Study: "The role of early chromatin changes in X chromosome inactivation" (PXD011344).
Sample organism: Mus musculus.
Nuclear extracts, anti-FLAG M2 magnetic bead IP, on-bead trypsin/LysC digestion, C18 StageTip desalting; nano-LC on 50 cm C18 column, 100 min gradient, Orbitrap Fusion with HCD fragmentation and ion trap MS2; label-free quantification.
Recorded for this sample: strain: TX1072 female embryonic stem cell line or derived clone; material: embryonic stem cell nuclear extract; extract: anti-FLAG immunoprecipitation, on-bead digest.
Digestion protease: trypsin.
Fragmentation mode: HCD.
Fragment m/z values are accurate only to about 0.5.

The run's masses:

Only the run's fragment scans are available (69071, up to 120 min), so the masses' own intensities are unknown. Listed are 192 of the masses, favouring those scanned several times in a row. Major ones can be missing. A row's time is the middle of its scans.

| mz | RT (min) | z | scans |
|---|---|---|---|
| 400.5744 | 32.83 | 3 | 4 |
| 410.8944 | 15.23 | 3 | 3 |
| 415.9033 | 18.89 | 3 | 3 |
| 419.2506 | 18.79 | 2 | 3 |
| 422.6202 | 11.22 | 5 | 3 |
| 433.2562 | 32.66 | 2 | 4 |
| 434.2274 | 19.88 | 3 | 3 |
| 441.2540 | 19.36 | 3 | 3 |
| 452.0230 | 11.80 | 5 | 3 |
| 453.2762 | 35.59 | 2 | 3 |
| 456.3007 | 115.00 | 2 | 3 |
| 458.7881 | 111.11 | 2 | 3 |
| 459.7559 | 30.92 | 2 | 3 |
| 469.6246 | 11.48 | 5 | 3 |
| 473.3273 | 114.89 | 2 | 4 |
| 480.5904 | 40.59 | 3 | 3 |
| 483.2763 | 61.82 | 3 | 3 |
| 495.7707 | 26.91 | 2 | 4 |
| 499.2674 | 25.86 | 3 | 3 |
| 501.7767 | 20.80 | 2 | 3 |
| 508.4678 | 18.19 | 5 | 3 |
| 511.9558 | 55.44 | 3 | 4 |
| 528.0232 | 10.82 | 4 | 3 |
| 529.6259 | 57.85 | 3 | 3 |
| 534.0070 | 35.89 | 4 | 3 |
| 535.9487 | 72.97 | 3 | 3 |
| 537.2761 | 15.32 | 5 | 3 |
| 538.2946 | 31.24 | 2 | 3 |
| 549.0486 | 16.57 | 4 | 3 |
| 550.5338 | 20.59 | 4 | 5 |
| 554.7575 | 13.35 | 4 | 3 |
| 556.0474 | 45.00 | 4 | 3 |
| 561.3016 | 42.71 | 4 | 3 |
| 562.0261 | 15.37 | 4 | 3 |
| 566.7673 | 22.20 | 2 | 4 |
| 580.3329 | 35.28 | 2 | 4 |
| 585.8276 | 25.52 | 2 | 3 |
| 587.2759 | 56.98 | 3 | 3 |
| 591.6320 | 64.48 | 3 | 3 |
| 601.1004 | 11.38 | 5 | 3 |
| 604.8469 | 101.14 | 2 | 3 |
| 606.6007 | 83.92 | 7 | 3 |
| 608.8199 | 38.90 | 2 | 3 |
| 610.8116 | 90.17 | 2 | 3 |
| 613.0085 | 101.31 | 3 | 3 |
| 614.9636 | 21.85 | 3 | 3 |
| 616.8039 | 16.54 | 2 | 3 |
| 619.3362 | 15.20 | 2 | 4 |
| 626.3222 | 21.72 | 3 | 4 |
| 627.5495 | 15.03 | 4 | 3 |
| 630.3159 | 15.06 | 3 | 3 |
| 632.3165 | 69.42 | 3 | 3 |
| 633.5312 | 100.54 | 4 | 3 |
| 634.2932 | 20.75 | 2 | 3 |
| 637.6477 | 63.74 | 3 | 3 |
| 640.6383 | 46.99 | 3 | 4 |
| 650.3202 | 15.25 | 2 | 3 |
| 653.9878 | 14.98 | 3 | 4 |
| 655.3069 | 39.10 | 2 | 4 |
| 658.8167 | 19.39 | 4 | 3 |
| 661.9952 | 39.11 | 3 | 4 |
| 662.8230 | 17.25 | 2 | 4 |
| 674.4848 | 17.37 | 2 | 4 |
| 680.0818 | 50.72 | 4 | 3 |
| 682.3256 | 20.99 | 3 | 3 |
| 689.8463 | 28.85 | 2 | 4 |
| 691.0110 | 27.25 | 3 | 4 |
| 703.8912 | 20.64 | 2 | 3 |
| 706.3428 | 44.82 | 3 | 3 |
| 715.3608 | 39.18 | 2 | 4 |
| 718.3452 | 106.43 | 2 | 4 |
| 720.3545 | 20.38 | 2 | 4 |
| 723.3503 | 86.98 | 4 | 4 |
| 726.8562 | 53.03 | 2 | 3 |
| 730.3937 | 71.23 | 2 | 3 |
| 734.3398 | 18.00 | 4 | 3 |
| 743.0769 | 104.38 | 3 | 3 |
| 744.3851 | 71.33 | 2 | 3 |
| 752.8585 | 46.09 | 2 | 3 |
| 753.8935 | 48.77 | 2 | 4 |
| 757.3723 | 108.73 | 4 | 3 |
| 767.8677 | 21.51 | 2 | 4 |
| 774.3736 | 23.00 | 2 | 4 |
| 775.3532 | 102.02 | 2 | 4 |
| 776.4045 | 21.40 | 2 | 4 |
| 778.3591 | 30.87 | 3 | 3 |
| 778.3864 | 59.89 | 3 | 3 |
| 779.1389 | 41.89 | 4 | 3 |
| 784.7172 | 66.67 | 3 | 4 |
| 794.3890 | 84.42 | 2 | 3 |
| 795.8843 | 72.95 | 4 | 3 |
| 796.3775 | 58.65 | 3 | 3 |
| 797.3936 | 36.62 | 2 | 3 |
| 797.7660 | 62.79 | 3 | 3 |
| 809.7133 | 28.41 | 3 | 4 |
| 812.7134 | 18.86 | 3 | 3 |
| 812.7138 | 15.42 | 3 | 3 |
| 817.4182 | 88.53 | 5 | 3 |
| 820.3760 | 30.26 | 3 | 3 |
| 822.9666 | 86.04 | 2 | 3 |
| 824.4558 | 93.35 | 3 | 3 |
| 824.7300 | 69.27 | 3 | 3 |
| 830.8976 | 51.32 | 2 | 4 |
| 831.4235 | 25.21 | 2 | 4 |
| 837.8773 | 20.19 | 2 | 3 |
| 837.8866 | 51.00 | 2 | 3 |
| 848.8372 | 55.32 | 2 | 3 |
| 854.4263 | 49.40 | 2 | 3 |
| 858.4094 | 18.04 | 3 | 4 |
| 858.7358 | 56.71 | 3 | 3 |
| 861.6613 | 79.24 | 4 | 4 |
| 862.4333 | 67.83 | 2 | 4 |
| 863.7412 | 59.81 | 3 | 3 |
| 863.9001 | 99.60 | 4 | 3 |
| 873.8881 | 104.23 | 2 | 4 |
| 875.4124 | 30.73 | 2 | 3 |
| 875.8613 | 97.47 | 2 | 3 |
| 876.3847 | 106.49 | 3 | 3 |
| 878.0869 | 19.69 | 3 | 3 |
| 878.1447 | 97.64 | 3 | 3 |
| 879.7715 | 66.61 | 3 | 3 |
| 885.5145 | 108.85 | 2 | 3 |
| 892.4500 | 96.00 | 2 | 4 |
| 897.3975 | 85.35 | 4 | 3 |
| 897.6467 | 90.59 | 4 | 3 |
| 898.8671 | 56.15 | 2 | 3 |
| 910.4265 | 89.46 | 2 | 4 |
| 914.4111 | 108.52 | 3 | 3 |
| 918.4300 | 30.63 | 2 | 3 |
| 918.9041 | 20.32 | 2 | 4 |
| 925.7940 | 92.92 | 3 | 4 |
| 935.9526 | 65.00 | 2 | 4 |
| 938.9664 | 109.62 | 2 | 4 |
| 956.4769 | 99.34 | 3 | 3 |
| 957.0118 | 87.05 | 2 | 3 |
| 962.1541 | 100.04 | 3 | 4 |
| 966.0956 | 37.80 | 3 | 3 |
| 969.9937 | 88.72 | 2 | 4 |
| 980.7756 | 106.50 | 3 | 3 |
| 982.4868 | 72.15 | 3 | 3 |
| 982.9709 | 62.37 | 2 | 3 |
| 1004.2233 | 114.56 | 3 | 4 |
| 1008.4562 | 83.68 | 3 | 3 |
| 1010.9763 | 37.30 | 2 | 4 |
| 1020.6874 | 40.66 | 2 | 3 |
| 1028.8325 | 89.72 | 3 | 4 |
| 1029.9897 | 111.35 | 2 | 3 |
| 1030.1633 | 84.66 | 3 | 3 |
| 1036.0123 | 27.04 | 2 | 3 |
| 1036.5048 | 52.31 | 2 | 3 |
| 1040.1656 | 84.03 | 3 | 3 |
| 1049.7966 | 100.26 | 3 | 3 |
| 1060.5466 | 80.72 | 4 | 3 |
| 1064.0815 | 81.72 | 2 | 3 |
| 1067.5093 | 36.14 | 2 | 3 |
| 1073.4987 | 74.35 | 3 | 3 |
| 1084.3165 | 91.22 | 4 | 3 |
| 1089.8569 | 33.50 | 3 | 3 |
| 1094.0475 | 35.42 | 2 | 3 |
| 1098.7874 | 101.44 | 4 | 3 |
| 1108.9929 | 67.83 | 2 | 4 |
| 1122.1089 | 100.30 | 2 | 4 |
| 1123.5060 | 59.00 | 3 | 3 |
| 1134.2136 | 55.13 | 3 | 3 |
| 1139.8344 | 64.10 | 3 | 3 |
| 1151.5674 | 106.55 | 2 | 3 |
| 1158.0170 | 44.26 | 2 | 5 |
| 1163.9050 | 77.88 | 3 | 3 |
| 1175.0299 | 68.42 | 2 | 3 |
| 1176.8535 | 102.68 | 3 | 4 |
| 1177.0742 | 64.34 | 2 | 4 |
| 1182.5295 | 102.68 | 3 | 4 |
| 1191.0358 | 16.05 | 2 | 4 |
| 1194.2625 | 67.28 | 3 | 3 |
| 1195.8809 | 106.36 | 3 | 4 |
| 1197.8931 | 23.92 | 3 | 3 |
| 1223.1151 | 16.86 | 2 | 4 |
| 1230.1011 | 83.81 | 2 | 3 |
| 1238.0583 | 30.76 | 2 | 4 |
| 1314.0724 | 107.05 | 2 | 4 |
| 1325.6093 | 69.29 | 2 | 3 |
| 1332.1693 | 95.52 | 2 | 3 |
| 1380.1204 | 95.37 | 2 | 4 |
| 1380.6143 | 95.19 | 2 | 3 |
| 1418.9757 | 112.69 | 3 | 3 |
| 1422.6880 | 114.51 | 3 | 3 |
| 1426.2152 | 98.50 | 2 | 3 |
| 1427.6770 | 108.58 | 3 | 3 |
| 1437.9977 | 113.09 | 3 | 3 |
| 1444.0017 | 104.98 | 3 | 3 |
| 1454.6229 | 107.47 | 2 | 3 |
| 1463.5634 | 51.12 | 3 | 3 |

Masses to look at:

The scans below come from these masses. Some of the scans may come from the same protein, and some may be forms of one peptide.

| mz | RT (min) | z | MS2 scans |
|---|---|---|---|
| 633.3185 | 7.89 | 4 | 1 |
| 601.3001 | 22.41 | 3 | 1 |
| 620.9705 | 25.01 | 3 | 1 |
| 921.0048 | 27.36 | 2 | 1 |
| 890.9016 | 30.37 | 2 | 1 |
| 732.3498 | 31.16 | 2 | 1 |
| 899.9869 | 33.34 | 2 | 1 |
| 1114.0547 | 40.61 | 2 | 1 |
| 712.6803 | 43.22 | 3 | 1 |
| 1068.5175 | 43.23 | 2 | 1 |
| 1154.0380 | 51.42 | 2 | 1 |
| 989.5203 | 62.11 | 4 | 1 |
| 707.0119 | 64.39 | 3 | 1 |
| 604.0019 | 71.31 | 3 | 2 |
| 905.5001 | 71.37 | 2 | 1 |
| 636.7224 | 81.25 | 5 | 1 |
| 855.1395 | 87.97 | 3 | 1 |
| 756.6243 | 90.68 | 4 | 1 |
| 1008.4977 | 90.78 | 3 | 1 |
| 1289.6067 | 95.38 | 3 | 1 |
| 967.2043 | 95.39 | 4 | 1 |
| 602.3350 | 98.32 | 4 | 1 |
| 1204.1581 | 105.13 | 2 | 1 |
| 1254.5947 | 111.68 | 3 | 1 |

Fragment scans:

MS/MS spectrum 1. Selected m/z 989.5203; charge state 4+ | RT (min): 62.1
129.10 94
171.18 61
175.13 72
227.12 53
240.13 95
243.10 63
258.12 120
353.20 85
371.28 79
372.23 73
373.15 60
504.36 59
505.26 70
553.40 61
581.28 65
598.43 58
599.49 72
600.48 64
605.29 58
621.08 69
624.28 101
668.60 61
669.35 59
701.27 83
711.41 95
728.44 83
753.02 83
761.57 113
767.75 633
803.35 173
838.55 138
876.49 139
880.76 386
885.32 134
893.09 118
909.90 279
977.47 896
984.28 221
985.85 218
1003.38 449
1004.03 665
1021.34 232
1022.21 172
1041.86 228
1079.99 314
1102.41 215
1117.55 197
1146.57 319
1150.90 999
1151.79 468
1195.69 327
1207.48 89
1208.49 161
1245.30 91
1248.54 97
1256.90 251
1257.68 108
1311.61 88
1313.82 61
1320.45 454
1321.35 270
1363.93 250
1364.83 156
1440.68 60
Leading candidate: AVSLFSLNDPALSPEIPPAHSPVHSHLSLERGPQTPR isolated at M+1 (70%); else AVSLFSLN[Deamidated]DPALSPEIPPAHSPVHSHLSLERGPQTPR (10%); else AVSLFSLNDPALSPEIPPAHSPVHSHLSLERGPQ[Deamidated]TPR (10%)
The extra dalton could be deamidation or an isotope peak.
Protein: Signal-induced proliferation-associated 1-like protein 3 (Sipa1l3, G3X9J0)
Annotated peaks (best match):
* 175.13 = y1
* 598.43 = y5
* 1102.41 = y20^2
* 1150.90 = y21^2
* 767.75 = y21^3
* 1207.48 = y22^2
* 1320.45 = y24^2
* 880.76 = y24^3
* 1363.93 = y25^2
* 909.90 = y25^3
* 1003.38 = y28^3
* 1041.86 = y29^3
* 1079.99 = y30^3
* 1117.55 = y31^3
* 1146.57 = y32^3
* 1195.69 = y33^3
* 171.18 = b2
* 258.12 = b3
* 371.28 = b4
* 605.29 = b6
* 876.49 = b17^2
* 581.28 = y5-NH3
* 240.13 = b3-H2O
* 353.20 = b4-H2O

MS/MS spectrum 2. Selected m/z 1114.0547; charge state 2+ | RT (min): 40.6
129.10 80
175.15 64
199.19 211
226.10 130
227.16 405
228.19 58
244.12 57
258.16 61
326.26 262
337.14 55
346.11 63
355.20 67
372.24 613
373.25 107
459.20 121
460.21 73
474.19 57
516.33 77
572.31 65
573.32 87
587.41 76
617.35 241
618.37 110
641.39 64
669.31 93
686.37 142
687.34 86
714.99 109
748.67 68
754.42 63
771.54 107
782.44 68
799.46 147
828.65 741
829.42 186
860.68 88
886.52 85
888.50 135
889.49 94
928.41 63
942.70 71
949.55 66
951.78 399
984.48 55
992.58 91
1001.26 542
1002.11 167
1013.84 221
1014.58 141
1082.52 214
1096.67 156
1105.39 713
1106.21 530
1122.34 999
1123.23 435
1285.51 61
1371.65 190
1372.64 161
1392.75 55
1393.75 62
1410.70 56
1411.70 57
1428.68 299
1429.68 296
Leading candidate: LIVMDNLGPEQERDTGSPQK (99%)
Protein: a variant or close relative of Signal-induced proliferation-associated 1-like protein 3 (Sipa1l3, G3X9J0)
Annotated peaks:
* 372.24 = y3
* 459.20 = y4
* 516.33 = y5
* 617.35 = y6
* 888.50 = y8
* 573.32 = y10^2
* 1371.65 = y12
* 1428.68 = y13
* 714.99 = y13^2
* 828.65 = y15^2
* 951.78 = y17^2
* 1001.26 = y18^2
* 227.16 = b2
* 326.26 = b3
* 572.31 = b5
* 686.37 = b6
* 799.46 = b7
* 1082.52 = b10
* 928.41 = b17^2
* 129.10 = y1-H2O
* 258.16 = y2-NH3
* 355.20 = y3-NH3
* 1410.70 = y13-H2O
* 1411.70 = y13-NH3
* 669.31 = b6-NH3
* 782.44 = b7-NH3
* 199.19 = a2
* 771.54 = y14^2 or a7
* 1105.39 = precursor-H2O^2
* 373.25 = y3 13C
* 618.37 = y6 13C
* 889.49 = y8 13C
* 1372.64 = y12 13C
* 1429.68 = y13 13C

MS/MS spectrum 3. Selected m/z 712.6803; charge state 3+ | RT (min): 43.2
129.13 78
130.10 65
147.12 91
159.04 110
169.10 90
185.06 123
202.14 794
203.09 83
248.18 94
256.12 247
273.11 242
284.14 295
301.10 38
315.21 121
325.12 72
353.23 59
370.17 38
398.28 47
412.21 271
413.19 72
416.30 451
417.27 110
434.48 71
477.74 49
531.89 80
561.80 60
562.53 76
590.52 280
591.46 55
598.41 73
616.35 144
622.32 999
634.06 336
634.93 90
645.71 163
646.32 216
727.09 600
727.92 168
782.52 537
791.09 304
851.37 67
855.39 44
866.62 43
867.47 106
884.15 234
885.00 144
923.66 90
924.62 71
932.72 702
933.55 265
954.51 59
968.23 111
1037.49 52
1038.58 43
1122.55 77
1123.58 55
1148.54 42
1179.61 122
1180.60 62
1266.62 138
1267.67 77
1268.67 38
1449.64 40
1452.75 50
Leading candidate: SNAPWQWSGPASHNSLPATK (99%)
Protein: Signal-induced proliferation-associated 1-like protein 3 (Sipa1l3, G3X9J0)
Annotated peaks:
* 147.12 = y1
* 248.18 = y2
* 416.30 = y4
* 616.35 = y6
* 867.47 = y8
* 434.48 = y8^2
* 954.51 = y9
* 477.74 = y9^2
* 1122.55 = y11
* 561.80 = y11^2
* 1179.61 = y12
* 590.52 = y12^2
* 1266.62 = y13
* 634.06 = y13^2
* 1452.75 = y14
* 727.09 = y14^2
* 791.09 = y15^2
* 884.15 = y16^2
* 932.72 = y17^2
* 622.32 = y17^3
* 968.23 = y18^2
* 645.71 = y18^3
* 202.14 = b2
* 273.11 = b3
* 370.17 = b4
* 129.13 = y1-H2O
* 301.10 = y3-H2O
* 398.28 = y4-H2O
* 598.41 = y6-H2O
* 923.66 = y17-H2O^2
* 185.06 = b2-NH3
* 256.12 = b3-NH3
* 353.23 = b4-NH3
* 159.04 = imm. W
* 417.27 = y4 13C
* 1123.58 = y11 13C
* 1180.60 = y12 13C
* 1267.67 = y13 13C

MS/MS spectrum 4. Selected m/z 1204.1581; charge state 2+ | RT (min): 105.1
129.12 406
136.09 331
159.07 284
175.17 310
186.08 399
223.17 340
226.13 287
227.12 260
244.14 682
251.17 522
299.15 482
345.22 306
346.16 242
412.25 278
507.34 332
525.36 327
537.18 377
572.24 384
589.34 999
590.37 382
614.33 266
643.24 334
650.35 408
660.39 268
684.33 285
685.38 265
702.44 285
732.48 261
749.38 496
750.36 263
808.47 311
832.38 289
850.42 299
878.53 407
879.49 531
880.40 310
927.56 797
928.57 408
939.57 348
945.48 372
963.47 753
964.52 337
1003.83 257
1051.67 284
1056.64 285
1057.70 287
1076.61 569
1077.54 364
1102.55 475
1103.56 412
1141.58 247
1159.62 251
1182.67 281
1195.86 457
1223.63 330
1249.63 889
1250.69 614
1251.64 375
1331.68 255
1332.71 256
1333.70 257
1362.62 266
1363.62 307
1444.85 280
Leading candidate: HIGNDIVTIIFQEPGALPFTPK (99%)
Protein: Signal-induced proliferation-associated 1-like protein 3 (Sipa1l3, G3X9J0)
Annotated peaks:
* 244.14 = y2
* 345.22 = y3
* 589.34 = y5
* 702.44 = y6
* 927.56 = y9
* 1056.64 = y10
* 1331.68 = y12
* 1444.85 = y13
* 879.49 = y16^2
* 251.17 = b2
* 537.18 = b5
* 650.35 = b6
* 749.38 = b7
* 850.42 = b8
* 963.47 = b9
* 1076.61 = b10
* 1223.63 = b11
* 129.12 = y1-H2O
* 226.13 = y2-H2O
* 684.33 = y6-H2O
* 832.38 = b8-H2O
* 945.48 = b9-H2O
* 1333.70 = b12-H2O
* 223.17 = a2
* 590.37 = y5 13C
* 750.36 = b7 13C
* 928.57 = y9 13C
* 964.52 = b9 13C
* 1077.54 = b10 13C
* 1332.71 = y12 13C

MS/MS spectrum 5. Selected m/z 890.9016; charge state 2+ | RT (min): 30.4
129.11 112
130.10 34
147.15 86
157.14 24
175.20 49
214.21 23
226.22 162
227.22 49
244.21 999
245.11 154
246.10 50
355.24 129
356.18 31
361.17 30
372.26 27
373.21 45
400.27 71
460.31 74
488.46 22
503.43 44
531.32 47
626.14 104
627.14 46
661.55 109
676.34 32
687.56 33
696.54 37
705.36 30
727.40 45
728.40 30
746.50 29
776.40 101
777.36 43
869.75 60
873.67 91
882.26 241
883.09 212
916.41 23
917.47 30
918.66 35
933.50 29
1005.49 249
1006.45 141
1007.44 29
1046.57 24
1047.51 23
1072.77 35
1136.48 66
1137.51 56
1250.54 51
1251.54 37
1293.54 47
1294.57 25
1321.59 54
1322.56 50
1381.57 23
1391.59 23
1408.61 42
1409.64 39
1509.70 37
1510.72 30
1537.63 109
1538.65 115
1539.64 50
Leading candidate: RGWPETYDMNASEPK (99%)
Protein: Signal-induced proliferation-associated 1-like protein 3 (Sipa1l3, G3X9J0)
Annotated peaks:
* 147.15 = y1
* 244.21 = y2
* 373.21 = y3
* 460.31 = y4
* 531.32 = y5
* 776.40 = y7
* 1381.57 = y12
* 214.21 = b2
* 400.27 = b3
* 727.40 = b6
* 1005.49 = b8
* 1136.48 = b9
* 1250.54 = b10
* 1321.59 = b11
* 661.55 = b11^2
* 1408.61 = b12
* 1537.63 = b13
* 226.22 = y2-H2O
* 355.24 = y3-H2O
* 1391.59 = b12-NH3
* 372.26 = a3
* 1509.70 = a13
* 129.11 = a1 or y1-H2O
* 626.14 = b5 or b10^2
* 882.26 = precursor-H2O^2
* 777.36 = y7 13C
* 1006.45 = b8 13C
* 1251.54 = b10 13C
* 1322.56 = b11 13C
* 1409.64 = b12 13C
* 1538.65 = b13 13C

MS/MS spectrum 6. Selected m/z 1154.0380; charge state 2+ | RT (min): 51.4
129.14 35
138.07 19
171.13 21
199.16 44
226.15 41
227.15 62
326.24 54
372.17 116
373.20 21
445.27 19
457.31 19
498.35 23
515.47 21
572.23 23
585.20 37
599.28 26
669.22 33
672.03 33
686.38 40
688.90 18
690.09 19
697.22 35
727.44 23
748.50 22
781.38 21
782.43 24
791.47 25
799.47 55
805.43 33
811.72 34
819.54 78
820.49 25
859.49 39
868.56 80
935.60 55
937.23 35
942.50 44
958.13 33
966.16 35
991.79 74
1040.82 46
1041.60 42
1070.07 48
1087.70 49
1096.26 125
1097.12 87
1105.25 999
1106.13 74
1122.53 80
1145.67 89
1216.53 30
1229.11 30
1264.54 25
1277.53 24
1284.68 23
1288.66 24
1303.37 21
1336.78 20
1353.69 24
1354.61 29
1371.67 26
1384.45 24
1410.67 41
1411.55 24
Compared with scan 2, this peptide measures about 79.97 Da heavier. The peaks in common include scan 2's b2, b3, b5, b6, b7 and y3. Moved by the same mass, divided by the ion's charge: that scan's y6 to 697.22, y15^2 to 868.56.
Leading candidate: LIVMDNLGPEQERDTGS[Phospho]PQK (95%); else LIVMDNLGPEQERDT[Phospho]GSPQK (5%)
The fragments leave the site open.
Protein: a variant or close relative of Signal-induced proliferation-associated 1-like protein 3 (Sipa1l3, G3X9J0)
Annotated peaks (best match):
* 372.17 = y3
* 697.22 = y6
* 1354.61 = y11
* 868.56 = y15^2
* 227.15 = b2
* 326.24 = b3
* 457.31 = b4
* 572.23 = b5
* 686.38 = b6
* 799.47 = b7
* 129.14 = y1-H2O
* 498.35 = y5-H3PO4
* 599.28 = y6-H3PO4
* 1353.69 = y12-H3PO4
* 1410.67 = y13-H3PO4
* 819.54 = y15-H3PO4^2
* 942.50 = y17-H3PO4^2
* 781.38 = b7-H2O
* 782.43 = b7-NH3
* 935.60 = b9-H2O
* 199.16 = a2
* 1105.25 = precursor-H3PO4^2
* 373.20 = y3 13C
* 1411.55 = y13-H3PO4 13C

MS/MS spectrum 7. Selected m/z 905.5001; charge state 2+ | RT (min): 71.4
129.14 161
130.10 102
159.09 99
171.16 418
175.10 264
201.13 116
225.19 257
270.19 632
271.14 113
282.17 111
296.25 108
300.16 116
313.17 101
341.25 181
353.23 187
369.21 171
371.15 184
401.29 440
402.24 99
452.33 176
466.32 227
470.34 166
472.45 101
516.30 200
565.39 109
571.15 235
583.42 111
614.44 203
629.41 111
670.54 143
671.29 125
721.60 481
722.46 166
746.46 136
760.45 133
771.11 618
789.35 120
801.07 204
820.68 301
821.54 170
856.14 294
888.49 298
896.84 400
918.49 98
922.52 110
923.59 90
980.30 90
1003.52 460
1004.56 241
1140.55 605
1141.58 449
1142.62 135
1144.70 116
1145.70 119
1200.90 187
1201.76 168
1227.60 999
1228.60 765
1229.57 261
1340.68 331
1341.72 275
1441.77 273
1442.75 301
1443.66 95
Leading candidate: VAVVTLSHDQMIDLLR (99%)
Protein: Signal-induced proliferation-associated 1-like protein 3 (Sipa1l3, G3X9J0)
Annotated peaks:
* 175.10 = y1
* 401.29 = y3
* 516.30 = y4
* 629.41 = y5
* 760.45 = y6
* 888.49 = y7
* 1003.52 = y8
* 1140.55 = y9
* 1227.60 = y10
* 614.44 = y10^2
* 1340.68 = y11
* 1441.77 = y12
* 721.60 = y12^2
* 771.11 = y13^2
* 820.68 = y14^2
* 856.14 = y15^2
* 171.16 = b2
* 270.19 = b3
* 369.21 = b4
* 470.34 = b5
* 583.42 = b6
* 670.54 = b7
* 922.52 = b9
* 452.33 = b5-H2O
* 565.39 = b6-H2O
* 341.25 = a4
* 896.84 = precursor-H2O^2
* 402.24 = y3 13C
* 1004.56 = y8 13C
* 1141.58 = y9 13C
* 1228.60 = y10 13C
* 1341.72 = y11 13C
* 1442.75 = y12 13C

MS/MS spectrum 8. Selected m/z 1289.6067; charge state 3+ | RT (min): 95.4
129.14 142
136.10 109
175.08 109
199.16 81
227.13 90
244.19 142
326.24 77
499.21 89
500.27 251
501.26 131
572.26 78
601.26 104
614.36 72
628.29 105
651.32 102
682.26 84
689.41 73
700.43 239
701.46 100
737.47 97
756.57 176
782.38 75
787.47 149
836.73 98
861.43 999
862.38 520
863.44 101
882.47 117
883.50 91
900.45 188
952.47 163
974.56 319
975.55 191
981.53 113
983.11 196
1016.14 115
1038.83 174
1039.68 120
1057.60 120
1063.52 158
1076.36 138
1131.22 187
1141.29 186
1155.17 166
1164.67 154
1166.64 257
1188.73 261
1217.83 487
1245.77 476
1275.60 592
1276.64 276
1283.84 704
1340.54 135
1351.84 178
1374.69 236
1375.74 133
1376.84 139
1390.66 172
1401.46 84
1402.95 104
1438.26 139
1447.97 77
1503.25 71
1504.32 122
Leading candidate: TDSTGTHSLYTTYQDYEIMFHVSTLLPYTPNNR isolated at M+1 (85%); else anything else (15%)
Protein: Signal-induced proliferation-associated 1-like protein 3 (Sipa1l3, G3X9J0)
Annotated peaks:
* 175.08 = y1
* 500.27 = y4
* 601.26 = y5
* 861.43 = y7
* 974.56 = y8
* 1188.73 = y10
* 1275.60 = y11
* 1374.69 = y12
* 756.57 = y13^2
* 952.47 = y16^2
* 1351.84 = y22^2
* 700.43 = b7
* 787.47 = b8
* 900.45 = b9
* 1063.52 = b10
* 1164.67 = b11
* 836.73 = b15^2
* 1503.25 = b26^2
* 199.16 = b2-H2O
* 682.26 = b7-H2O
* 882.47 = b9-H2O
* 136.10 = imm. Y
* 701.46 = b7 13C
* 862.38 = y7 13C
* 975.55 = y8 13C
* 1276.64 = y11 13C
* 1375.74 = y12 13C

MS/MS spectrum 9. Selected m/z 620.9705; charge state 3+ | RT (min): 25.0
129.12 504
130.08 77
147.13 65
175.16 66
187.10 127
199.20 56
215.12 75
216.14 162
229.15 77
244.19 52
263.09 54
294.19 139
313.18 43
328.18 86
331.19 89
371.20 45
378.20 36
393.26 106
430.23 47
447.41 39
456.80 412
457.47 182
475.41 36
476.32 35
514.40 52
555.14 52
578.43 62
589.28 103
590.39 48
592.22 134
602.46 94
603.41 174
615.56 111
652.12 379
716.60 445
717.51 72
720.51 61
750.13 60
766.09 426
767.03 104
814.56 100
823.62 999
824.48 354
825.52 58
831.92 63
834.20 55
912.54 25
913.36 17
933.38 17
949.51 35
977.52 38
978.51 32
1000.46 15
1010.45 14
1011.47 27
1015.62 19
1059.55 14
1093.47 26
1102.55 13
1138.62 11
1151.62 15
Leading candidate: SKDVEFQDGWPRSPGR (99%)
Protein: Signal-induced proliferation-associated 1-like protein 3 (Sipa1l3, G3X9J0)
Annotated peaks:
* 175.16 = y1
* 912.54 = y8
* 456.80 = y8^2
* 514.40 = y9^2
* 578.43 = y10^2
* 652.12 = y11^2
* 716.60 = y12^2
* 766.09 = y13^2
* 823.62 = y14^2
* 592.22 = y15^3
* 216.14 = b2
* 331.19 = b3
* 430.23 = b4
* 834.20 = b7
* 949.51 = b8
* 475.41 = b8^2
* 215.12 = y2-NH3
* 814.56 = y14-H2O^2
* 199.20 = b2-NH3
* 313.18 = b3-H2O
* 913.36 = y8 13C

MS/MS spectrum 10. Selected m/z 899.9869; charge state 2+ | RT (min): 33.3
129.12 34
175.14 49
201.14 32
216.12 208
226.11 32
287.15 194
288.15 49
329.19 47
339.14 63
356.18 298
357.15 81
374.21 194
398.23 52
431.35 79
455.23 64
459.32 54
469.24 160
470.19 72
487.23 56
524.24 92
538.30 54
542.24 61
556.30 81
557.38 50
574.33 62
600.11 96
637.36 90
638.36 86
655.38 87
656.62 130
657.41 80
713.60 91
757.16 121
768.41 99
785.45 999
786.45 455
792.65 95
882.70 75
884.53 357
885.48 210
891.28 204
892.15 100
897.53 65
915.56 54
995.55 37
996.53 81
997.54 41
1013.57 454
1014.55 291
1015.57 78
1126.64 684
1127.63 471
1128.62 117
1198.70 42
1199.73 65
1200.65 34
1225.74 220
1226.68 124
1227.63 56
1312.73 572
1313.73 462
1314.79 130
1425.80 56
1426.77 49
Leading candidate: TNASISVLEVPKEQQR (99%)
Protein: Signal-induced proliferation-associated 1-like protein 3 (Sipa1l3, G3X9J0)
Annotated peaks:
* 175.14 = y1
* 431.35 = y3
* 785.45 = y6
* 884.53 = y7
* 1013.57 = y8
* 1126.64 = y9
* 1225.74 = y10
* 1312.73 = y11
* 1425.80 = y12
* 713.60 = y12^2
* 757.16 = y13^2
* 792.65 = y14^2
* 216.12 = b2
* 287.15 = b3
* 374.21 = b4
* 487.23 = b5
* 574.33 = b6
* 915.56 = b9
* 542.24 = y4-H2O
* 995.55 = y8-H2O
* 356.18 = b4-H2O
* 469.24 = b5-H2O
* 556.30 = b6-H2O
* 655.38 = b7-H2O
* 897.53 = b9-H2O
* 459.32 = a5
* 768.41 = b8-H2O or y6-NH3
* 996.53 = b10-H2O or y8-NH3
* 891.28 = precursor-H2O^2
* 885.48 = y7 13C
* 1127.63 = y9 13C
* 1226.68 = y10 13C
* 1313.73 = y11 13C
* 1426.77 = y12 13C

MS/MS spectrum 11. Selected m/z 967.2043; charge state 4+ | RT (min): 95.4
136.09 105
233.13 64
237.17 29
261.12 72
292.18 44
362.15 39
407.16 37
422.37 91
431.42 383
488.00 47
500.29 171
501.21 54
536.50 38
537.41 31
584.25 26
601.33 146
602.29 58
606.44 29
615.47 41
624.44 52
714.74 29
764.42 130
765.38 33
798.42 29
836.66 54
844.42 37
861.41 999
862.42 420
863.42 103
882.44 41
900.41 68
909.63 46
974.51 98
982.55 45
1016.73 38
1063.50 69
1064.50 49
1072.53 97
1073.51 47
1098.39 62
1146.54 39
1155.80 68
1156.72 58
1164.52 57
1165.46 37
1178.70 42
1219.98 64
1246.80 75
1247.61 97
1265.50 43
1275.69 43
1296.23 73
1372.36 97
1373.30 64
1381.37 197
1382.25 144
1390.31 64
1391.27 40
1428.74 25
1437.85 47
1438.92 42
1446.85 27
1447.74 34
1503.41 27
Leading candidate: TDSTGTHSLYTTYQDYEIMFHVSTLLPYTPNNR (99%)
Protein: Signal-induced proliferation-associated 1-like protein 3 (Sipa1l3, G3X9J0)
Annotated peaks:
* 500.29 = y4
* 601.33 = y5
* 764.42 = y6
* 861.41 = y7
* 431.42 = y7^2
* 974.51 = y8
* 1275.69 = y11
* 1016.73 = y17^2
* 1155.80 = y19^2
* 900.41 = b9
* 1063.50 = b10
* 1164.52 = b11
* 1265.50 = b12
* 1428.74 = b13
* 982.55 = b17^2
* 1246.80 = b21^2
* 1296.23 = b22^2
* 1390.31 = b24^2
* 1446.85 = b25^2
* 1503.41 = b26^2
* 844.42 = y7-NH3
* 422.37 = y7-H2O^2
* 882.44 = b9-H2O
* 1247.61 = b12-H2O
* 1381.37 = b24-H2O^2
* 136.09 = imm. Y
* 501.21 = y4 13C
* 602.29 = y5 13C
* 765.38 = y6 13C
* 862.42 = y7 13C
* 1064.50 = b10 13C
* 1165.46 = b11 13C

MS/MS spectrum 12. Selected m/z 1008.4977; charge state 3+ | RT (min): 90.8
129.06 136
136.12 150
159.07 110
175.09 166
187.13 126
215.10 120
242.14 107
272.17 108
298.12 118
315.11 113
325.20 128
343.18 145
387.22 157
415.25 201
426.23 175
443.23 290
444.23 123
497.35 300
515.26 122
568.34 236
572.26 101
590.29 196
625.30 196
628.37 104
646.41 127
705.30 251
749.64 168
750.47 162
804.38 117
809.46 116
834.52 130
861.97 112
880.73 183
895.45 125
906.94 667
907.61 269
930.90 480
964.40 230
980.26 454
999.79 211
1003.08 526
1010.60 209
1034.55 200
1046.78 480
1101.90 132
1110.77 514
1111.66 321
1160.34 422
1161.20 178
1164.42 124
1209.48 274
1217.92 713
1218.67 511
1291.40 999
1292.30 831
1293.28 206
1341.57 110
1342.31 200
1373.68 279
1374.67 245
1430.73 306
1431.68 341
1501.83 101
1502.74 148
Leading candidate: SFAHFDVQSMLFDLNEAAANRVSVAQR (90%)
Protein: Signal-induced proliferation-associated 1-like protein 3 (Sipa1l3, G3X9J0)
Annotated peaks:
* 175.09 = y1
* 1003.08 = y18^2
* 1046.78 = y19^2
* 1110.77 = y20^2
* 1160.34 = y21^2
* 1217.92 = y22^2
* 1291.40 = y23^2
* 906.94 = y24^3
* 930.90 = y25^3
* 443.23 = b4
* 590.29 = b5
* 705.30 = b6
* 804.38 = b7
* 415.25 = a4
* 572.26 = b5-H2O or y11^2

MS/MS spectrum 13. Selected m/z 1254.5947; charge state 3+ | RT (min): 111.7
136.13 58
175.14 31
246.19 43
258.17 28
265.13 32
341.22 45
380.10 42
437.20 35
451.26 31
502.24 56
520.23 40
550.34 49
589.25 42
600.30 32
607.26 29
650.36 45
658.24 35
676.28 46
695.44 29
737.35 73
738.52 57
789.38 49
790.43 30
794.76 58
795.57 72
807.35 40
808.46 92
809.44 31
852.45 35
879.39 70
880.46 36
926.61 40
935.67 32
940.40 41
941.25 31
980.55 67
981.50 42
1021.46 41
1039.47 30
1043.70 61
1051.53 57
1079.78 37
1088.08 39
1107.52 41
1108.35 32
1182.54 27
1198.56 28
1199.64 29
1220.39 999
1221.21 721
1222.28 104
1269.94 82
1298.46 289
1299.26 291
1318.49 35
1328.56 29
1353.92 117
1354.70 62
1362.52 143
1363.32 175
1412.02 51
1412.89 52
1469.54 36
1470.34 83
Leading candidate: EYGSTSSIDVQGVPEQSFFDILNEFRSEQPEAR (90%)
Protein: Signal-induced proliferation-associated 1-like protein 3 (Sipa1l3, G3X9J0)
Annotated peaks:
* 175.14 = y1
* 246.19 = y2
* 600.30 = y5
* 852.45 = y14^2
* 1220.39 = y20^2
* 1269.94 = y21^2
* 1298.46 = y22^2
* 437.20 = b4
* 940.40 = b9
* 1039.47 = b10
* 607.26 = b6-H2O
* 807.35 = b8-H2O
* 265.13 = a2
* 1362.52 = y11 or y23^2
* 136.13 = imm. Y
* 941.25 = b9 13C

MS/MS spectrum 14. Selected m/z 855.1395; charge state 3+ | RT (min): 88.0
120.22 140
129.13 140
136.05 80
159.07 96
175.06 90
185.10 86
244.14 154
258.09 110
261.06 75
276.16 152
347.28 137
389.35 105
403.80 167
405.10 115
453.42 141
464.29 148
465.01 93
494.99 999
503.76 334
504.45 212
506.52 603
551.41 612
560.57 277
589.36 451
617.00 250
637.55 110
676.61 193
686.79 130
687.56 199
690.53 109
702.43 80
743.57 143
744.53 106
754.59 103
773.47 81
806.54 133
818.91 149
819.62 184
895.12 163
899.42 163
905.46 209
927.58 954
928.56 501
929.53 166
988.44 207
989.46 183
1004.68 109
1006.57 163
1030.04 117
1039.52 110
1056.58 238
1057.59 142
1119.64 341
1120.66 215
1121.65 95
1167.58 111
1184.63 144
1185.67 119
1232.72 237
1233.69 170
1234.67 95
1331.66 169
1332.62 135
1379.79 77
Against scan 4, this peptide measures about 156.10 Da heavier. The peaks in common include that scan's y2, y5, y6, y9, y10 and y12. Moved by the same mass: that scan's b7 to 905.46 (b8 here), b8 to 1006.57 (b9 here), b9 to 1119.64 (b10 here), b10 to 1232.72 (b11 here), b11 to 1379.79 (b12 here).
Leading candidate: RHIGNDIVTIIFQEPGALPFTPK (99%)
Protein: Signal-induced proliferation-associated 1-like protein 3 (Sipa1l3, G3X9J0)
Annotated peaks:
* 244.14 = y2
* 589.36 = y5
* 702.43 = y6
* 773.47 = y7
* 927.58 = y9
* 1056.58 = y10
* 1184.63 = y11
* 1331.66 = y12
* 464.29 = b4
* 347.28 = b6^2
* 403.80 = b7^2
* 905.46 = b8
* 453.42 = b8^2
* 1006.57 = b9
* 503.76 = b9^2
* 1119.64 = b10
* 560.57 = b10^2
* 1232.72 = b11
* 617.00 = b11^2
* 1379.79 = b12
* 690.53 = b12^2
* 754.59 = b13^2
* 818.91 = b14^2
* 1039.52 = y10-NH3
* 1167.58 = y11-NH3
* 276.16 = b2-H2O
* 389.35 = b3-H2O
* 129.13 = a1 or y1-H2O
* 806.54 = b7 or b22^3
* 120.22 = imm. F
* 928.56 = y9 13C
* 1057.59 = y10 13C
* 1120.66 = b10 13C
* 1185.67 = y11 13C
* 1233.69 = b11 13C
* 1332.62 = y12 13C

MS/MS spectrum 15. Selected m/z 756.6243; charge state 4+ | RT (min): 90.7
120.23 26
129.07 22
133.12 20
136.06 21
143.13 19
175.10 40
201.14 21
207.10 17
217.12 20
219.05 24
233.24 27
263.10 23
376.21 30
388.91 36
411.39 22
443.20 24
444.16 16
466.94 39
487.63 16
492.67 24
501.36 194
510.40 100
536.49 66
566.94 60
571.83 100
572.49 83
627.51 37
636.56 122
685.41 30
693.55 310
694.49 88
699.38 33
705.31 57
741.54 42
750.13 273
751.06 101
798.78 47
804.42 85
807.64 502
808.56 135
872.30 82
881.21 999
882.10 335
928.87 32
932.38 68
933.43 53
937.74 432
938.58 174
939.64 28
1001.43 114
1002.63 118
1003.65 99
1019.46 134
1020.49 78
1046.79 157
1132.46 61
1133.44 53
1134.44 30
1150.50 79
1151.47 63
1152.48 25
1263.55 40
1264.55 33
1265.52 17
The same neutral mass as scan 12, at another charge and at about the same time. Shared peaks include scan 12's b4, b6, b7, y1 and y19^2.
Leading candidate: SFAHFDVQSMLFDLNEAAANRVSVAQR (99%)
Protein: Signal-induced proliferation-associated 1-like protein 3 (Sipa1l3, G3X9J0)
Annotated peaks:
* 175.10 = y1
* 536.49 = y10^2
* 571.83 = y11^2
* 636.56 = y12^2
* 693.55 = y13^2
* 750.13 = y14^2
* 807.64 = y15^2
* 881.21 = y16^2
* 937.74 = y17^2
* 1046.79 = y19^2
* 443.20 = b4
* 705.31 = b6
* 804.42 = b7
* 932.38 = b8
* 466.94 = b8^2
* 1019.46 = b9
* 510.40 = b9^2
* 1150.50 = b10
* 1263.55 = b11
* 1001.43 = b9-H2O
* 1132.46 = b10-H2O
* 207.10 = a2
* 872.30 = y16-H2O^2 or y16-NH3^2
* 1002.63 = b9-NH3 or y18^2
* 120.23 = imm. F
* 1020.49 = b9 13C
* 1151.47 = b10 13C
* 1264.55 = b11 13C

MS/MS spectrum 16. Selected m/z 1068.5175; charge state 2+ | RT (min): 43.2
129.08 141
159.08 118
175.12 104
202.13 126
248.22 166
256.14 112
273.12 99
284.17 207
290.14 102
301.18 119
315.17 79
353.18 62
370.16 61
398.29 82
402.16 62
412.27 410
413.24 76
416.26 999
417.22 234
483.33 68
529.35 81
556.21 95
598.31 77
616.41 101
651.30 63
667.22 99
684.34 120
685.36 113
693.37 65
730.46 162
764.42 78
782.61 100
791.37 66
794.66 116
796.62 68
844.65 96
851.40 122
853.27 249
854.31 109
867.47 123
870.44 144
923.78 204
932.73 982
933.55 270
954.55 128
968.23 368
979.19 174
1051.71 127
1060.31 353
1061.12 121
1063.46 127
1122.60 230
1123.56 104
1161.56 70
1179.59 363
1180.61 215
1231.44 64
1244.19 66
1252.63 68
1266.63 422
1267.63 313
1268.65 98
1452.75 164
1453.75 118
Same neutral mass as scan 3, at another charge and at about the same time. Shared peaks include that scan's y8, y9, y11, y12, y13, y14, y17^2 and y18^2.
Leading candidate: SNAPWQWSGPASHNSLPATK (99%)
Protein: Signal-induced proliferation-associated 1-like protein 3 (Sipa1l3, G3X9J0)
Annotated peaks:
* 248.22 = y2
* 416.26 = y4
* 529.35 = y5
* 616.41 = y6
* 730.46 = y7
* 867.47 = y8
* 954.55 = y9
* 1122.60 = y11
* 1179.59 = y12
* 1266.63 = y13
* 1452.75 = y14
* 932.73 = y17^2
* 968.23 = y18^2
* 202.13 = b2
* 273.12 = b3
* 370.16 = b4
* 556.21 = b5
* 684.34 = b6
* 870.44 = b7
* 129.08 = y1-H2O
* 301.18 = y3-H2O
* 398.29 = y4-H2O
* 598.31 = y6-H2O
* 1161.56 = y12-H2O
* 256.14 = b3-NH3
* 353.18 = b4-NH3
* 667.22 = b6-NH3
* 853.27 = b7-NH3
* 1252.63 = b12-NH3
* 159.08 = imm. W
* 417.22 = y4 13C
* 854.31 = b7-NH3 13C
* 1123.56 = y11 13C
* 1180.61 = y12 13C
* 1267.63 = y13 13C
* 1453.75 = y14 13C

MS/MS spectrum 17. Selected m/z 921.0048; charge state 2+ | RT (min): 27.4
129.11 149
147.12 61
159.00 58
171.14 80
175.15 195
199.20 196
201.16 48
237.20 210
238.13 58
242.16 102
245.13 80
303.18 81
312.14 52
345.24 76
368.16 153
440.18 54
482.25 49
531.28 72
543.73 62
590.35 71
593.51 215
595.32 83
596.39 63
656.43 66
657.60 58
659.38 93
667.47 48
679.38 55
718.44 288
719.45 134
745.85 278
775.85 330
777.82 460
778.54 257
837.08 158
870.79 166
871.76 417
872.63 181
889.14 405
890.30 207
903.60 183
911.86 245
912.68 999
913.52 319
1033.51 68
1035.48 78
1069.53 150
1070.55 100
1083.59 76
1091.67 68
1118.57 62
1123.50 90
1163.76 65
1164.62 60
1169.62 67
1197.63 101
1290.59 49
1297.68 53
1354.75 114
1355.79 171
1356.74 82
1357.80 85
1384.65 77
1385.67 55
Leading candidate: VVLQSEVASLRQNNQR (99%)
Protein: Signal-induced proliferation-associated 1-like protein 3 (Sipa1l3, G3X9J0)
Annotated peaks:
* 175.15 = y1
* 303.18 = y2
* 531.28 = y4
* 659.38 = y5
* 543.73 = y9^2
* 593.51 = y10^2
* 871.76 = y15^2
* 199.20 = b2
* 312.14 = b3
* 440.18 = b4
* 656.43 = b6
* 1069.53 = y9-NH3
* 1297.68 = y11-NH3
* 1384.65 = y12-NH3
* 171.14 = a2
* 911.86 = precursor-H2O^2
* 1070.55 = y9-NH3 13C
* 1385.67 = y12-NH3 13C

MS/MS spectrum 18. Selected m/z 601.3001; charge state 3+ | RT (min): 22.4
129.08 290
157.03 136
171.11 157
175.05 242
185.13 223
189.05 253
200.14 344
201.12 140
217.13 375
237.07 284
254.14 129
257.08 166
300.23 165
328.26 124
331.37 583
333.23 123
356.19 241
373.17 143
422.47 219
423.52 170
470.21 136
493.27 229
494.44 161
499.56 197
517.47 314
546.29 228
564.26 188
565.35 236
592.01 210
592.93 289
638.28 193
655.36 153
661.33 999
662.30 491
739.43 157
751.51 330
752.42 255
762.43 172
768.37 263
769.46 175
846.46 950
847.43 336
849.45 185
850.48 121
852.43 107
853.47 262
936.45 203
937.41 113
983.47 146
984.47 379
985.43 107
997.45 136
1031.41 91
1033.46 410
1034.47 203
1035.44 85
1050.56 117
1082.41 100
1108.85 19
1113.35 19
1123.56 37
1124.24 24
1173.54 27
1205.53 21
Leading candidate: NLQNGQLPSSTPASSGSR isolated at M+1 (99%)
Protein: Signal-induced proliferation-associated 1-like protein 3 (Sipa1l3, G3X9J0)
Annotated peaks:
* 175.05 = y1
* 493.27 = y5
* 564.26 = y6
* 661.33 = y7
* 331.37 = y7^2
* 762.43 = y8
* 849.45 = y9
* 936.45 = y10
* 1033.46 = y11
* 517.47 = y11^2
* 356.19 = b3
* 470.21 = b4
* 768.37 = b7
* 546.29 = y6-H2O
* 1123.56 = b11-NH3
* 200.14 = a2
* 328.26 = a3 or b6^2
* 638.28 = b6-NH3 or y13^2
* 662.30 = y7 13C
* 850.48 = y9 13C
* 937.41 = y10 13C
* 1034.47 = y11 13C

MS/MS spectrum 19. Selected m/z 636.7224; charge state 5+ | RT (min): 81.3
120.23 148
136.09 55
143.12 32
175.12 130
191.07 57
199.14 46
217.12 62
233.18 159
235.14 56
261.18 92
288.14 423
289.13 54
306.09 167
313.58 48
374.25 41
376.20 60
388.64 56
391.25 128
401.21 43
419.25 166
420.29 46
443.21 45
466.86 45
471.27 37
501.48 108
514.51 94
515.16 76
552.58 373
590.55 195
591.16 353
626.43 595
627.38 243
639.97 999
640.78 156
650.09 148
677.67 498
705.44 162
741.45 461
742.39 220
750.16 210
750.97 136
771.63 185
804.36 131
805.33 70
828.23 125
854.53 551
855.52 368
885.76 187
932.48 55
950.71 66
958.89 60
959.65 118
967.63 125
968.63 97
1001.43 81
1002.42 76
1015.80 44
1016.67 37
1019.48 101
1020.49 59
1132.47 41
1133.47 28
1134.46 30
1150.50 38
Against scan 12, the neutral mass is about 156.10 Da heavier. The peaks in common include that scan's b4, b7 and y1.
Leading candidate: SFAHFDVQSMLFDLNEAAANRVSVAQRR (99%)
Protein: Signal-induced proliferation-associated 1-like protein 3 (Sipa1l3, G3X9J0)
Annotated peaks:
* 175.12 = y1
* 650.09 = y12^2
* 771.63 = y14^2
* 828.23 = y15^2
* 552.58 = y15^3
* 885.76 = y16^2
* 639.97 = y17^3
* 1015.80 = y18^2
* 677.67 = y18^3
* 750.16 = y20^3
* 235.14 = b2
* 306.09 = b3
* 443.21 = b4
* 804.36 = b7
* 466.86 = b8^2
* 1019.48 = b9
* 1150.50 = b10
* 217.12 = b2-H2O
* 288.14 = b3-H2O
* 1001.43 = b9-H2O
* 1132.47 = b10-H2O
* 120.23 = imm. F
* 805.33 = b7 13C
* 1020.49 = b9 13C

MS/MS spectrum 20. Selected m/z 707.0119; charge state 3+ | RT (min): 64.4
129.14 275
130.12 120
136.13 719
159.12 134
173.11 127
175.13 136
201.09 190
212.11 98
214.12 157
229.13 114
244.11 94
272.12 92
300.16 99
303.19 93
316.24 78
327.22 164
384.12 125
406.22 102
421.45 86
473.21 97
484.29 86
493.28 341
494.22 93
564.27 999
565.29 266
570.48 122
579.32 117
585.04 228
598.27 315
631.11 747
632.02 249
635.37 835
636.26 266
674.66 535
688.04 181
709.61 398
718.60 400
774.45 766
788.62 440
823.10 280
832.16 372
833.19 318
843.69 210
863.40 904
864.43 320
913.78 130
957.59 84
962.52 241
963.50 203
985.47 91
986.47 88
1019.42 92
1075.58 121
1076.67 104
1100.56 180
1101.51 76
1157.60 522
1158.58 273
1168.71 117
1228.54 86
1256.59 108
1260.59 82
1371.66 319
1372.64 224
Leading candidate: [Acetyl]-TTYRPLPNDGVDLAASCGAR (99%)
Protein: Signal-induced proliferation-associated 1-like protein 3 (Sipa1l3, G3X9J0)
Annotated peaks:
* 175.13 = y1
* 303.19 = y3
* 406.22 = y4
* 493.28 = y5
* 635.37 = y7
* 863.40 = y9
* 962.52 = y10
* 1019.42 = y11
* 774.45 = b6
* 985.47 = b8
* 1100.56 = b9
* 1157.60 = b10
* 579.32 = b10^2
* 1256.59 = b11
* 1371.66 = b12
* 229.13 = y2-NH3
* 570.48 = b10-H2O^2
* 957.59 = a8
* 564.27 = y6 or b4
* 136.13 = imm. Y
* 494.22 = y5 13C
* 636.26 = y7 13C
* 864.43 = y9 13C
* 1101.51 = b9 13C
* 1158.58 = b10 13C
* 1372.64 = b12 13C

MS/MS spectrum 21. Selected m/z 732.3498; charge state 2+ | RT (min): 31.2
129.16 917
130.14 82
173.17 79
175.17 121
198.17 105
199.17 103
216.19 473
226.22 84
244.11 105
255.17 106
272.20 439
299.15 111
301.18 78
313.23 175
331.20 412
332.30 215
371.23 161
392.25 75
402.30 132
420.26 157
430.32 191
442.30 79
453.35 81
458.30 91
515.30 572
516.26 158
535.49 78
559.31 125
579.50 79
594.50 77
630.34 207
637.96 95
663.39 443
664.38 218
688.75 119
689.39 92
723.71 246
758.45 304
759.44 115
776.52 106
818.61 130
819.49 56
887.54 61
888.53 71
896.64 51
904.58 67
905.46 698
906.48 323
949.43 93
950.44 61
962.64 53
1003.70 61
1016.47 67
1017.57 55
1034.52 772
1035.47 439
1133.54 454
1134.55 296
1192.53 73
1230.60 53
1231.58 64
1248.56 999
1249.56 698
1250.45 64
Relative to scan 9, the neutral mass is about 397.20 Da lighter. Recurring here: that scan's b2, b3, b4, b8 and y1. Moved by the same mass, divided by the ion's charge: that scan's y8 to 515.30 (y4 here), y11^2 to 453.35 (y7^2 here).
Leading candidate: SKDVEFQDGWPR (99%)
Protein: Signal-induced proliferation-associated 1-like protein 3 (Sipa1l3, G3X9J0)
Annotated peaks:
* 175.17 = y1
* 272.20 = y2
* 458.30 = y3
* 515.30 = y4
* 630.34 = y5
* 758.45 = y6
* 905.46 = y7
* 453.35 = y7^2
* 1034.52 = y8
* 1133.54 = y9
* 1248.56 = y10
* 216.19 = b2
* 331.20 = b3
* 430.32 = b4
* 559.31 = b5
* 949.43 = b8
* 1192.53 = b10
* 255.17 = y2-NH3
* 887.54 = y7-H2O
* 888.53 = y7-NH3
* 1016.47 = y8-H2O
* 1230.60 = y10-H2O
* 1231.58 = y10-NH3
* 198.17 = b2-H2O
* 313.23 = b3-H2O
* 689.39 = b6-NH3
* 402.30 = a4
* 723.71 = precursor-H2O^2
* 516.26 = y4 13C
* 759.44 = y6 13C
* 906.48 = y7 13C
* 950.44 = b8 13C
* 1035.47 = y8 13C
* 1134.55 = y9 13C
* 1249.56 = y10 13C

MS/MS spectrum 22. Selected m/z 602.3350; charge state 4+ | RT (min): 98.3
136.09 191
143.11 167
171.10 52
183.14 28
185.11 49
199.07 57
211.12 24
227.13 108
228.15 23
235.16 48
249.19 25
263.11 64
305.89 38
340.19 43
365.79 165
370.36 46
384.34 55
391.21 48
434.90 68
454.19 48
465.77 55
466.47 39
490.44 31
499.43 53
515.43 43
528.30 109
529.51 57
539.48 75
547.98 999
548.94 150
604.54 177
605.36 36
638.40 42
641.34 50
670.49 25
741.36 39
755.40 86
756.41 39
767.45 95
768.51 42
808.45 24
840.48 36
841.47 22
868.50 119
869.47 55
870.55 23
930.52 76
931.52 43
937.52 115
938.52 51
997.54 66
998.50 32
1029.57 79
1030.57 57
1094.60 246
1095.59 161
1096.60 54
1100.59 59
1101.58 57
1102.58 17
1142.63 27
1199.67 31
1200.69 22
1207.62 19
Leading candidate: GLPLKDALEYVIPELNIHCLR (99%)
Protein: Signal-induced proliferation-associated 1-like protein 3 (Sipa1l3, G3X9J0)
Annotated peaks:
* 391.21 = y3
* 528.30 = y4
* 641.34 = y5
* 755.40 = y6
* 868.50 = y7
* 434.90 = y7^2
* 997.54 = y8
* 1094.60 = y9
* 547.98 = y9^2
* 1207.62 = y10
* 604.54 = y10^2
* 171.10 = b2
* 808.45 = b8
* 937.52 = b9
* 1100.59 = b10
* 1199.67 = b11
* 143.11 = a2
* 136.09 = imm. Y
* 756.41 = y6 13C
* 869.47 = y7 13C
* 938.52 = b9 13C
* 998.50 = y8 13C
* 1095.59 = y9 13C
* 1200.69 = b11 13C

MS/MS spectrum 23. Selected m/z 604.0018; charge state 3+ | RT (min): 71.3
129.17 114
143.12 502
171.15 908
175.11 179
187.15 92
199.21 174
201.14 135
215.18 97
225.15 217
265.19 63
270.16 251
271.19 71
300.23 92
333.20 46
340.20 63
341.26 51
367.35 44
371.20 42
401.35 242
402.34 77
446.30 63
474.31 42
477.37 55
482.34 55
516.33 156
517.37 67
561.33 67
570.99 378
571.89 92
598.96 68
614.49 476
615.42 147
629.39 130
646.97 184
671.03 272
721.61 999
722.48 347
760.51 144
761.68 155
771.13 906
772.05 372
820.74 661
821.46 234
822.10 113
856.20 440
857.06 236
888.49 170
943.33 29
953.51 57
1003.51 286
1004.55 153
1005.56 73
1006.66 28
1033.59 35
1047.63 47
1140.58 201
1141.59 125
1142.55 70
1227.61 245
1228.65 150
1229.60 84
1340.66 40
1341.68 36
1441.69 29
The same neutral mass as scan 7, at another charge and at about the same time. Recurring here: scan 7's y10, y10^2, y11, y12, y12^2, y13^2, y14^2 and y15^2.
Leading candidate: VAVVTLSHDQMIDLLR (99%)
Protein: Signal-induced proliferation-associated 1-like protein 3 (Sipa1l3, G3X9J0)
Annotated peaks:
* 175.11 = y1
* 401.35 = y3
* 201.14 = y3^2
* 516.33 = y4
* 629.39 = y5
* 760.51 = y6
* 888.49 = y7
* 1003.51 = y8
* 1140.58 = y9
* 570.99 = y9^2
* 1227.61 = y10
* 614.49 = y10^2
* 1340.66 = y11
* 671.03 = y11^2
* 1441.69 = y12
* 721.61 = y12^2
* 771.13 = y13^2
* 820.74 = y14^2
* 856.20 = y15^2
* 171.15 = b2
* 270.16 = b3
* 1033.59 = b10-NH3
* 143.12 = a2
* 402.34 = y3 13C
* 517.37 = y4 13C
* 1004.55 = y8 13C
* 1141.59 = y9 13C
* 1228.65 = y10 13C
* 1341.68 = y11 13C

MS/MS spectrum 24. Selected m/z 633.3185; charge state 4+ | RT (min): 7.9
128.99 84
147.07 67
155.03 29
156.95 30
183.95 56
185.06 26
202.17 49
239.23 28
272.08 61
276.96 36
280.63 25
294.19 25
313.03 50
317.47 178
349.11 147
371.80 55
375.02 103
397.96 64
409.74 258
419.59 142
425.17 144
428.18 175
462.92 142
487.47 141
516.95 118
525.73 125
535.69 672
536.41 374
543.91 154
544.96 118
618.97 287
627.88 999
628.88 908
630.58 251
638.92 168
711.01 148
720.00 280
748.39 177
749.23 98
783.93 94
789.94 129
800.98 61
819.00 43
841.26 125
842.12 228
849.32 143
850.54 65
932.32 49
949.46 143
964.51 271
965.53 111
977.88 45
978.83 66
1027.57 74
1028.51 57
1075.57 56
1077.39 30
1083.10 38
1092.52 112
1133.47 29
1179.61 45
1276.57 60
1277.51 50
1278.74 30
Leading candidate: RDALREQSNPSPSQDTDGVKTTK (99%)
Protein: Signal-induced proliferation-associated 1-like protein 3 (Sipa1l3, G3X9J0)
Annotated peaks:
* 147.07 = y1
* 349.11 = y3
* 239.23 = y4^2
* 317.47 = y6^2
* 748.39 = y7
* 375.02 = y7^2
* 849.32 = y8
* 425.17 = y8^2
* 964.51 = y9
* 1092.52 = y10
* 1179.61 = y11
* 1276.57 = y12
* 638.92 = y12^2
* 525.73 = y15^3
* 272.08 = b2
* 535.69 = b9^2
* 627.88 = b11^2
* 720.00 = b13^2
* 783.93 = b14^2
* 841.26 = b15^2
* 949.46 = b17^2
* 977.88 = b18^2
* 1027.57 = b19^2
* 1075.57 = y10-NH3
* 618.97 = b11-H2O^2
* 711.01 = b13-H2O^2
* 428.18 = a4
* 128.99 = a1 or y1-H2O
* 749.23 = y7 13C
* 965.53 = y9 13C
* 1277.51 = y12 13C

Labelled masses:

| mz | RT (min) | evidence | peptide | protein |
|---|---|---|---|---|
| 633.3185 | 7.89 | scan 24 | RDALREQSNPSPSQDTDGVKTTK | Sipa1l3 |
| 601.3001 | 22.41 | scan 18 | NLQNGQLPSSTPASSGSR isolated at M+1 | Sipa1l3 |
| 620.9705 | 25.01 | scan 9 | SKDVEFQDGWPRSPGR | Sipa1l3 |
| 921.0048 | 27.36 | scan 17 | VVLQSEVASLRQNNQR | Sipa1l3 |
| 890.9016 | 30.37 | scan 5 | RGWPETYDMNASEPK | Sipa1l3 |
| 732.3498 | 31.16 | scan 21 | SKDVEFQDGWPR | Sipa1l3 |
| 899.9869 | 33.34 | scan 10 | TNASISVLEVPKEQQR | Sipa1l3 |
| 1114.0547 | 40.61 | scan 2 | LIVMDNLGPEQERDTGSPQK | a variant or close relative of Sipa1l3 |
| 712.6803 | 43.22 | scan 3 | SNAPWQWSGPASHNSLPATK | Sipa1l3 |
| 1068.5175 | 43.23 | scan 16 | SNAPWQWSGPASHNSLPATK | Sipa1l3 |
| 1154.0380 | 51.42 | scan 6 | LIVMDNLGPEQERDTGS[Phospho]PQK (site uncertain) | a variant or close relative of Sipa1l3 |
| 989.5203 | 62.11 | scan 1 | AVSLFSLNDPALSPEIPPAHSPVHSHLSLERGPQTPR isolated at M+1 (uncertain) | Sipa1l3 |
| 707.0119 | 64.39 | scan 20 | [Acetyl]-TTYRPLPNDGVDLAASCGAR | Sipa1l3 |
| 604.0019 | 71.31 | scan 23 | VAVVTLSHDQMIDLLR | Sipa1l3 |
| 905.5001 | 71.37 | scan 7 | VAVVTLSHDQMIDLLR | Sipa1l3 |
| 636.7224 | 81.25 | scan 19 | SFAHFDVQSMLFDLNEAAANRVSVAQRR | Sipa1l3 |
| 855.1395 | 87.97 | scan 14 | RHIGNDIVTIIFQEPGALPFTPK | Sipa1l3 |
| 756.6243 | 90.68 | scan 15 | SFAHFDVQSMLFDLNEAAANRVSVAQR | Sipa1l3 |
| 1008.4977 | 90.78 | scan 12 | SFAHFDVQSMLFDLNEAAANRVSVAQR | Sipa1l3 |
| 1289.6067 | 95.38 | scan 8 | TDSTGTHSLYTTYQDYEIMFHVSTLLPYTPNNR isolated at M+1 | Sipa1l3 |
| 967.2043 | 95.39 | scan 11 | TDSTGTHSLYTTYQDYEIMFHVSTLLPYTPNNR | Sipa1l3 |
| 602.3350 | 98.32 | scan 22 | GLPLKDALEYVIPELNIHCLR | Sipa1l3 |
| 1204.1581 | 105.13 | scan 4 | HIGNDIVTIIFQEPGALPFTPK | Sipa1l3 |
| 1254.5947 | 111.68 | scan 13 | EYGSTSSIDVQGVPEQSFFDILNEFRSEQPEAR | Sipa1l3 |

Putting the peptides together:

- Scans 1, 2, 3, 4, 5, 6, 7, 8, 9, 10, 11, 12, 13, 14, 15, 16, 17, 18, 19, 20, 21, 22, 23 and 24: 19 peptides of Signal-induced proliferation-associated 1-like protein 3 (Sipa1l3, G3X9J0) or of its close relatives.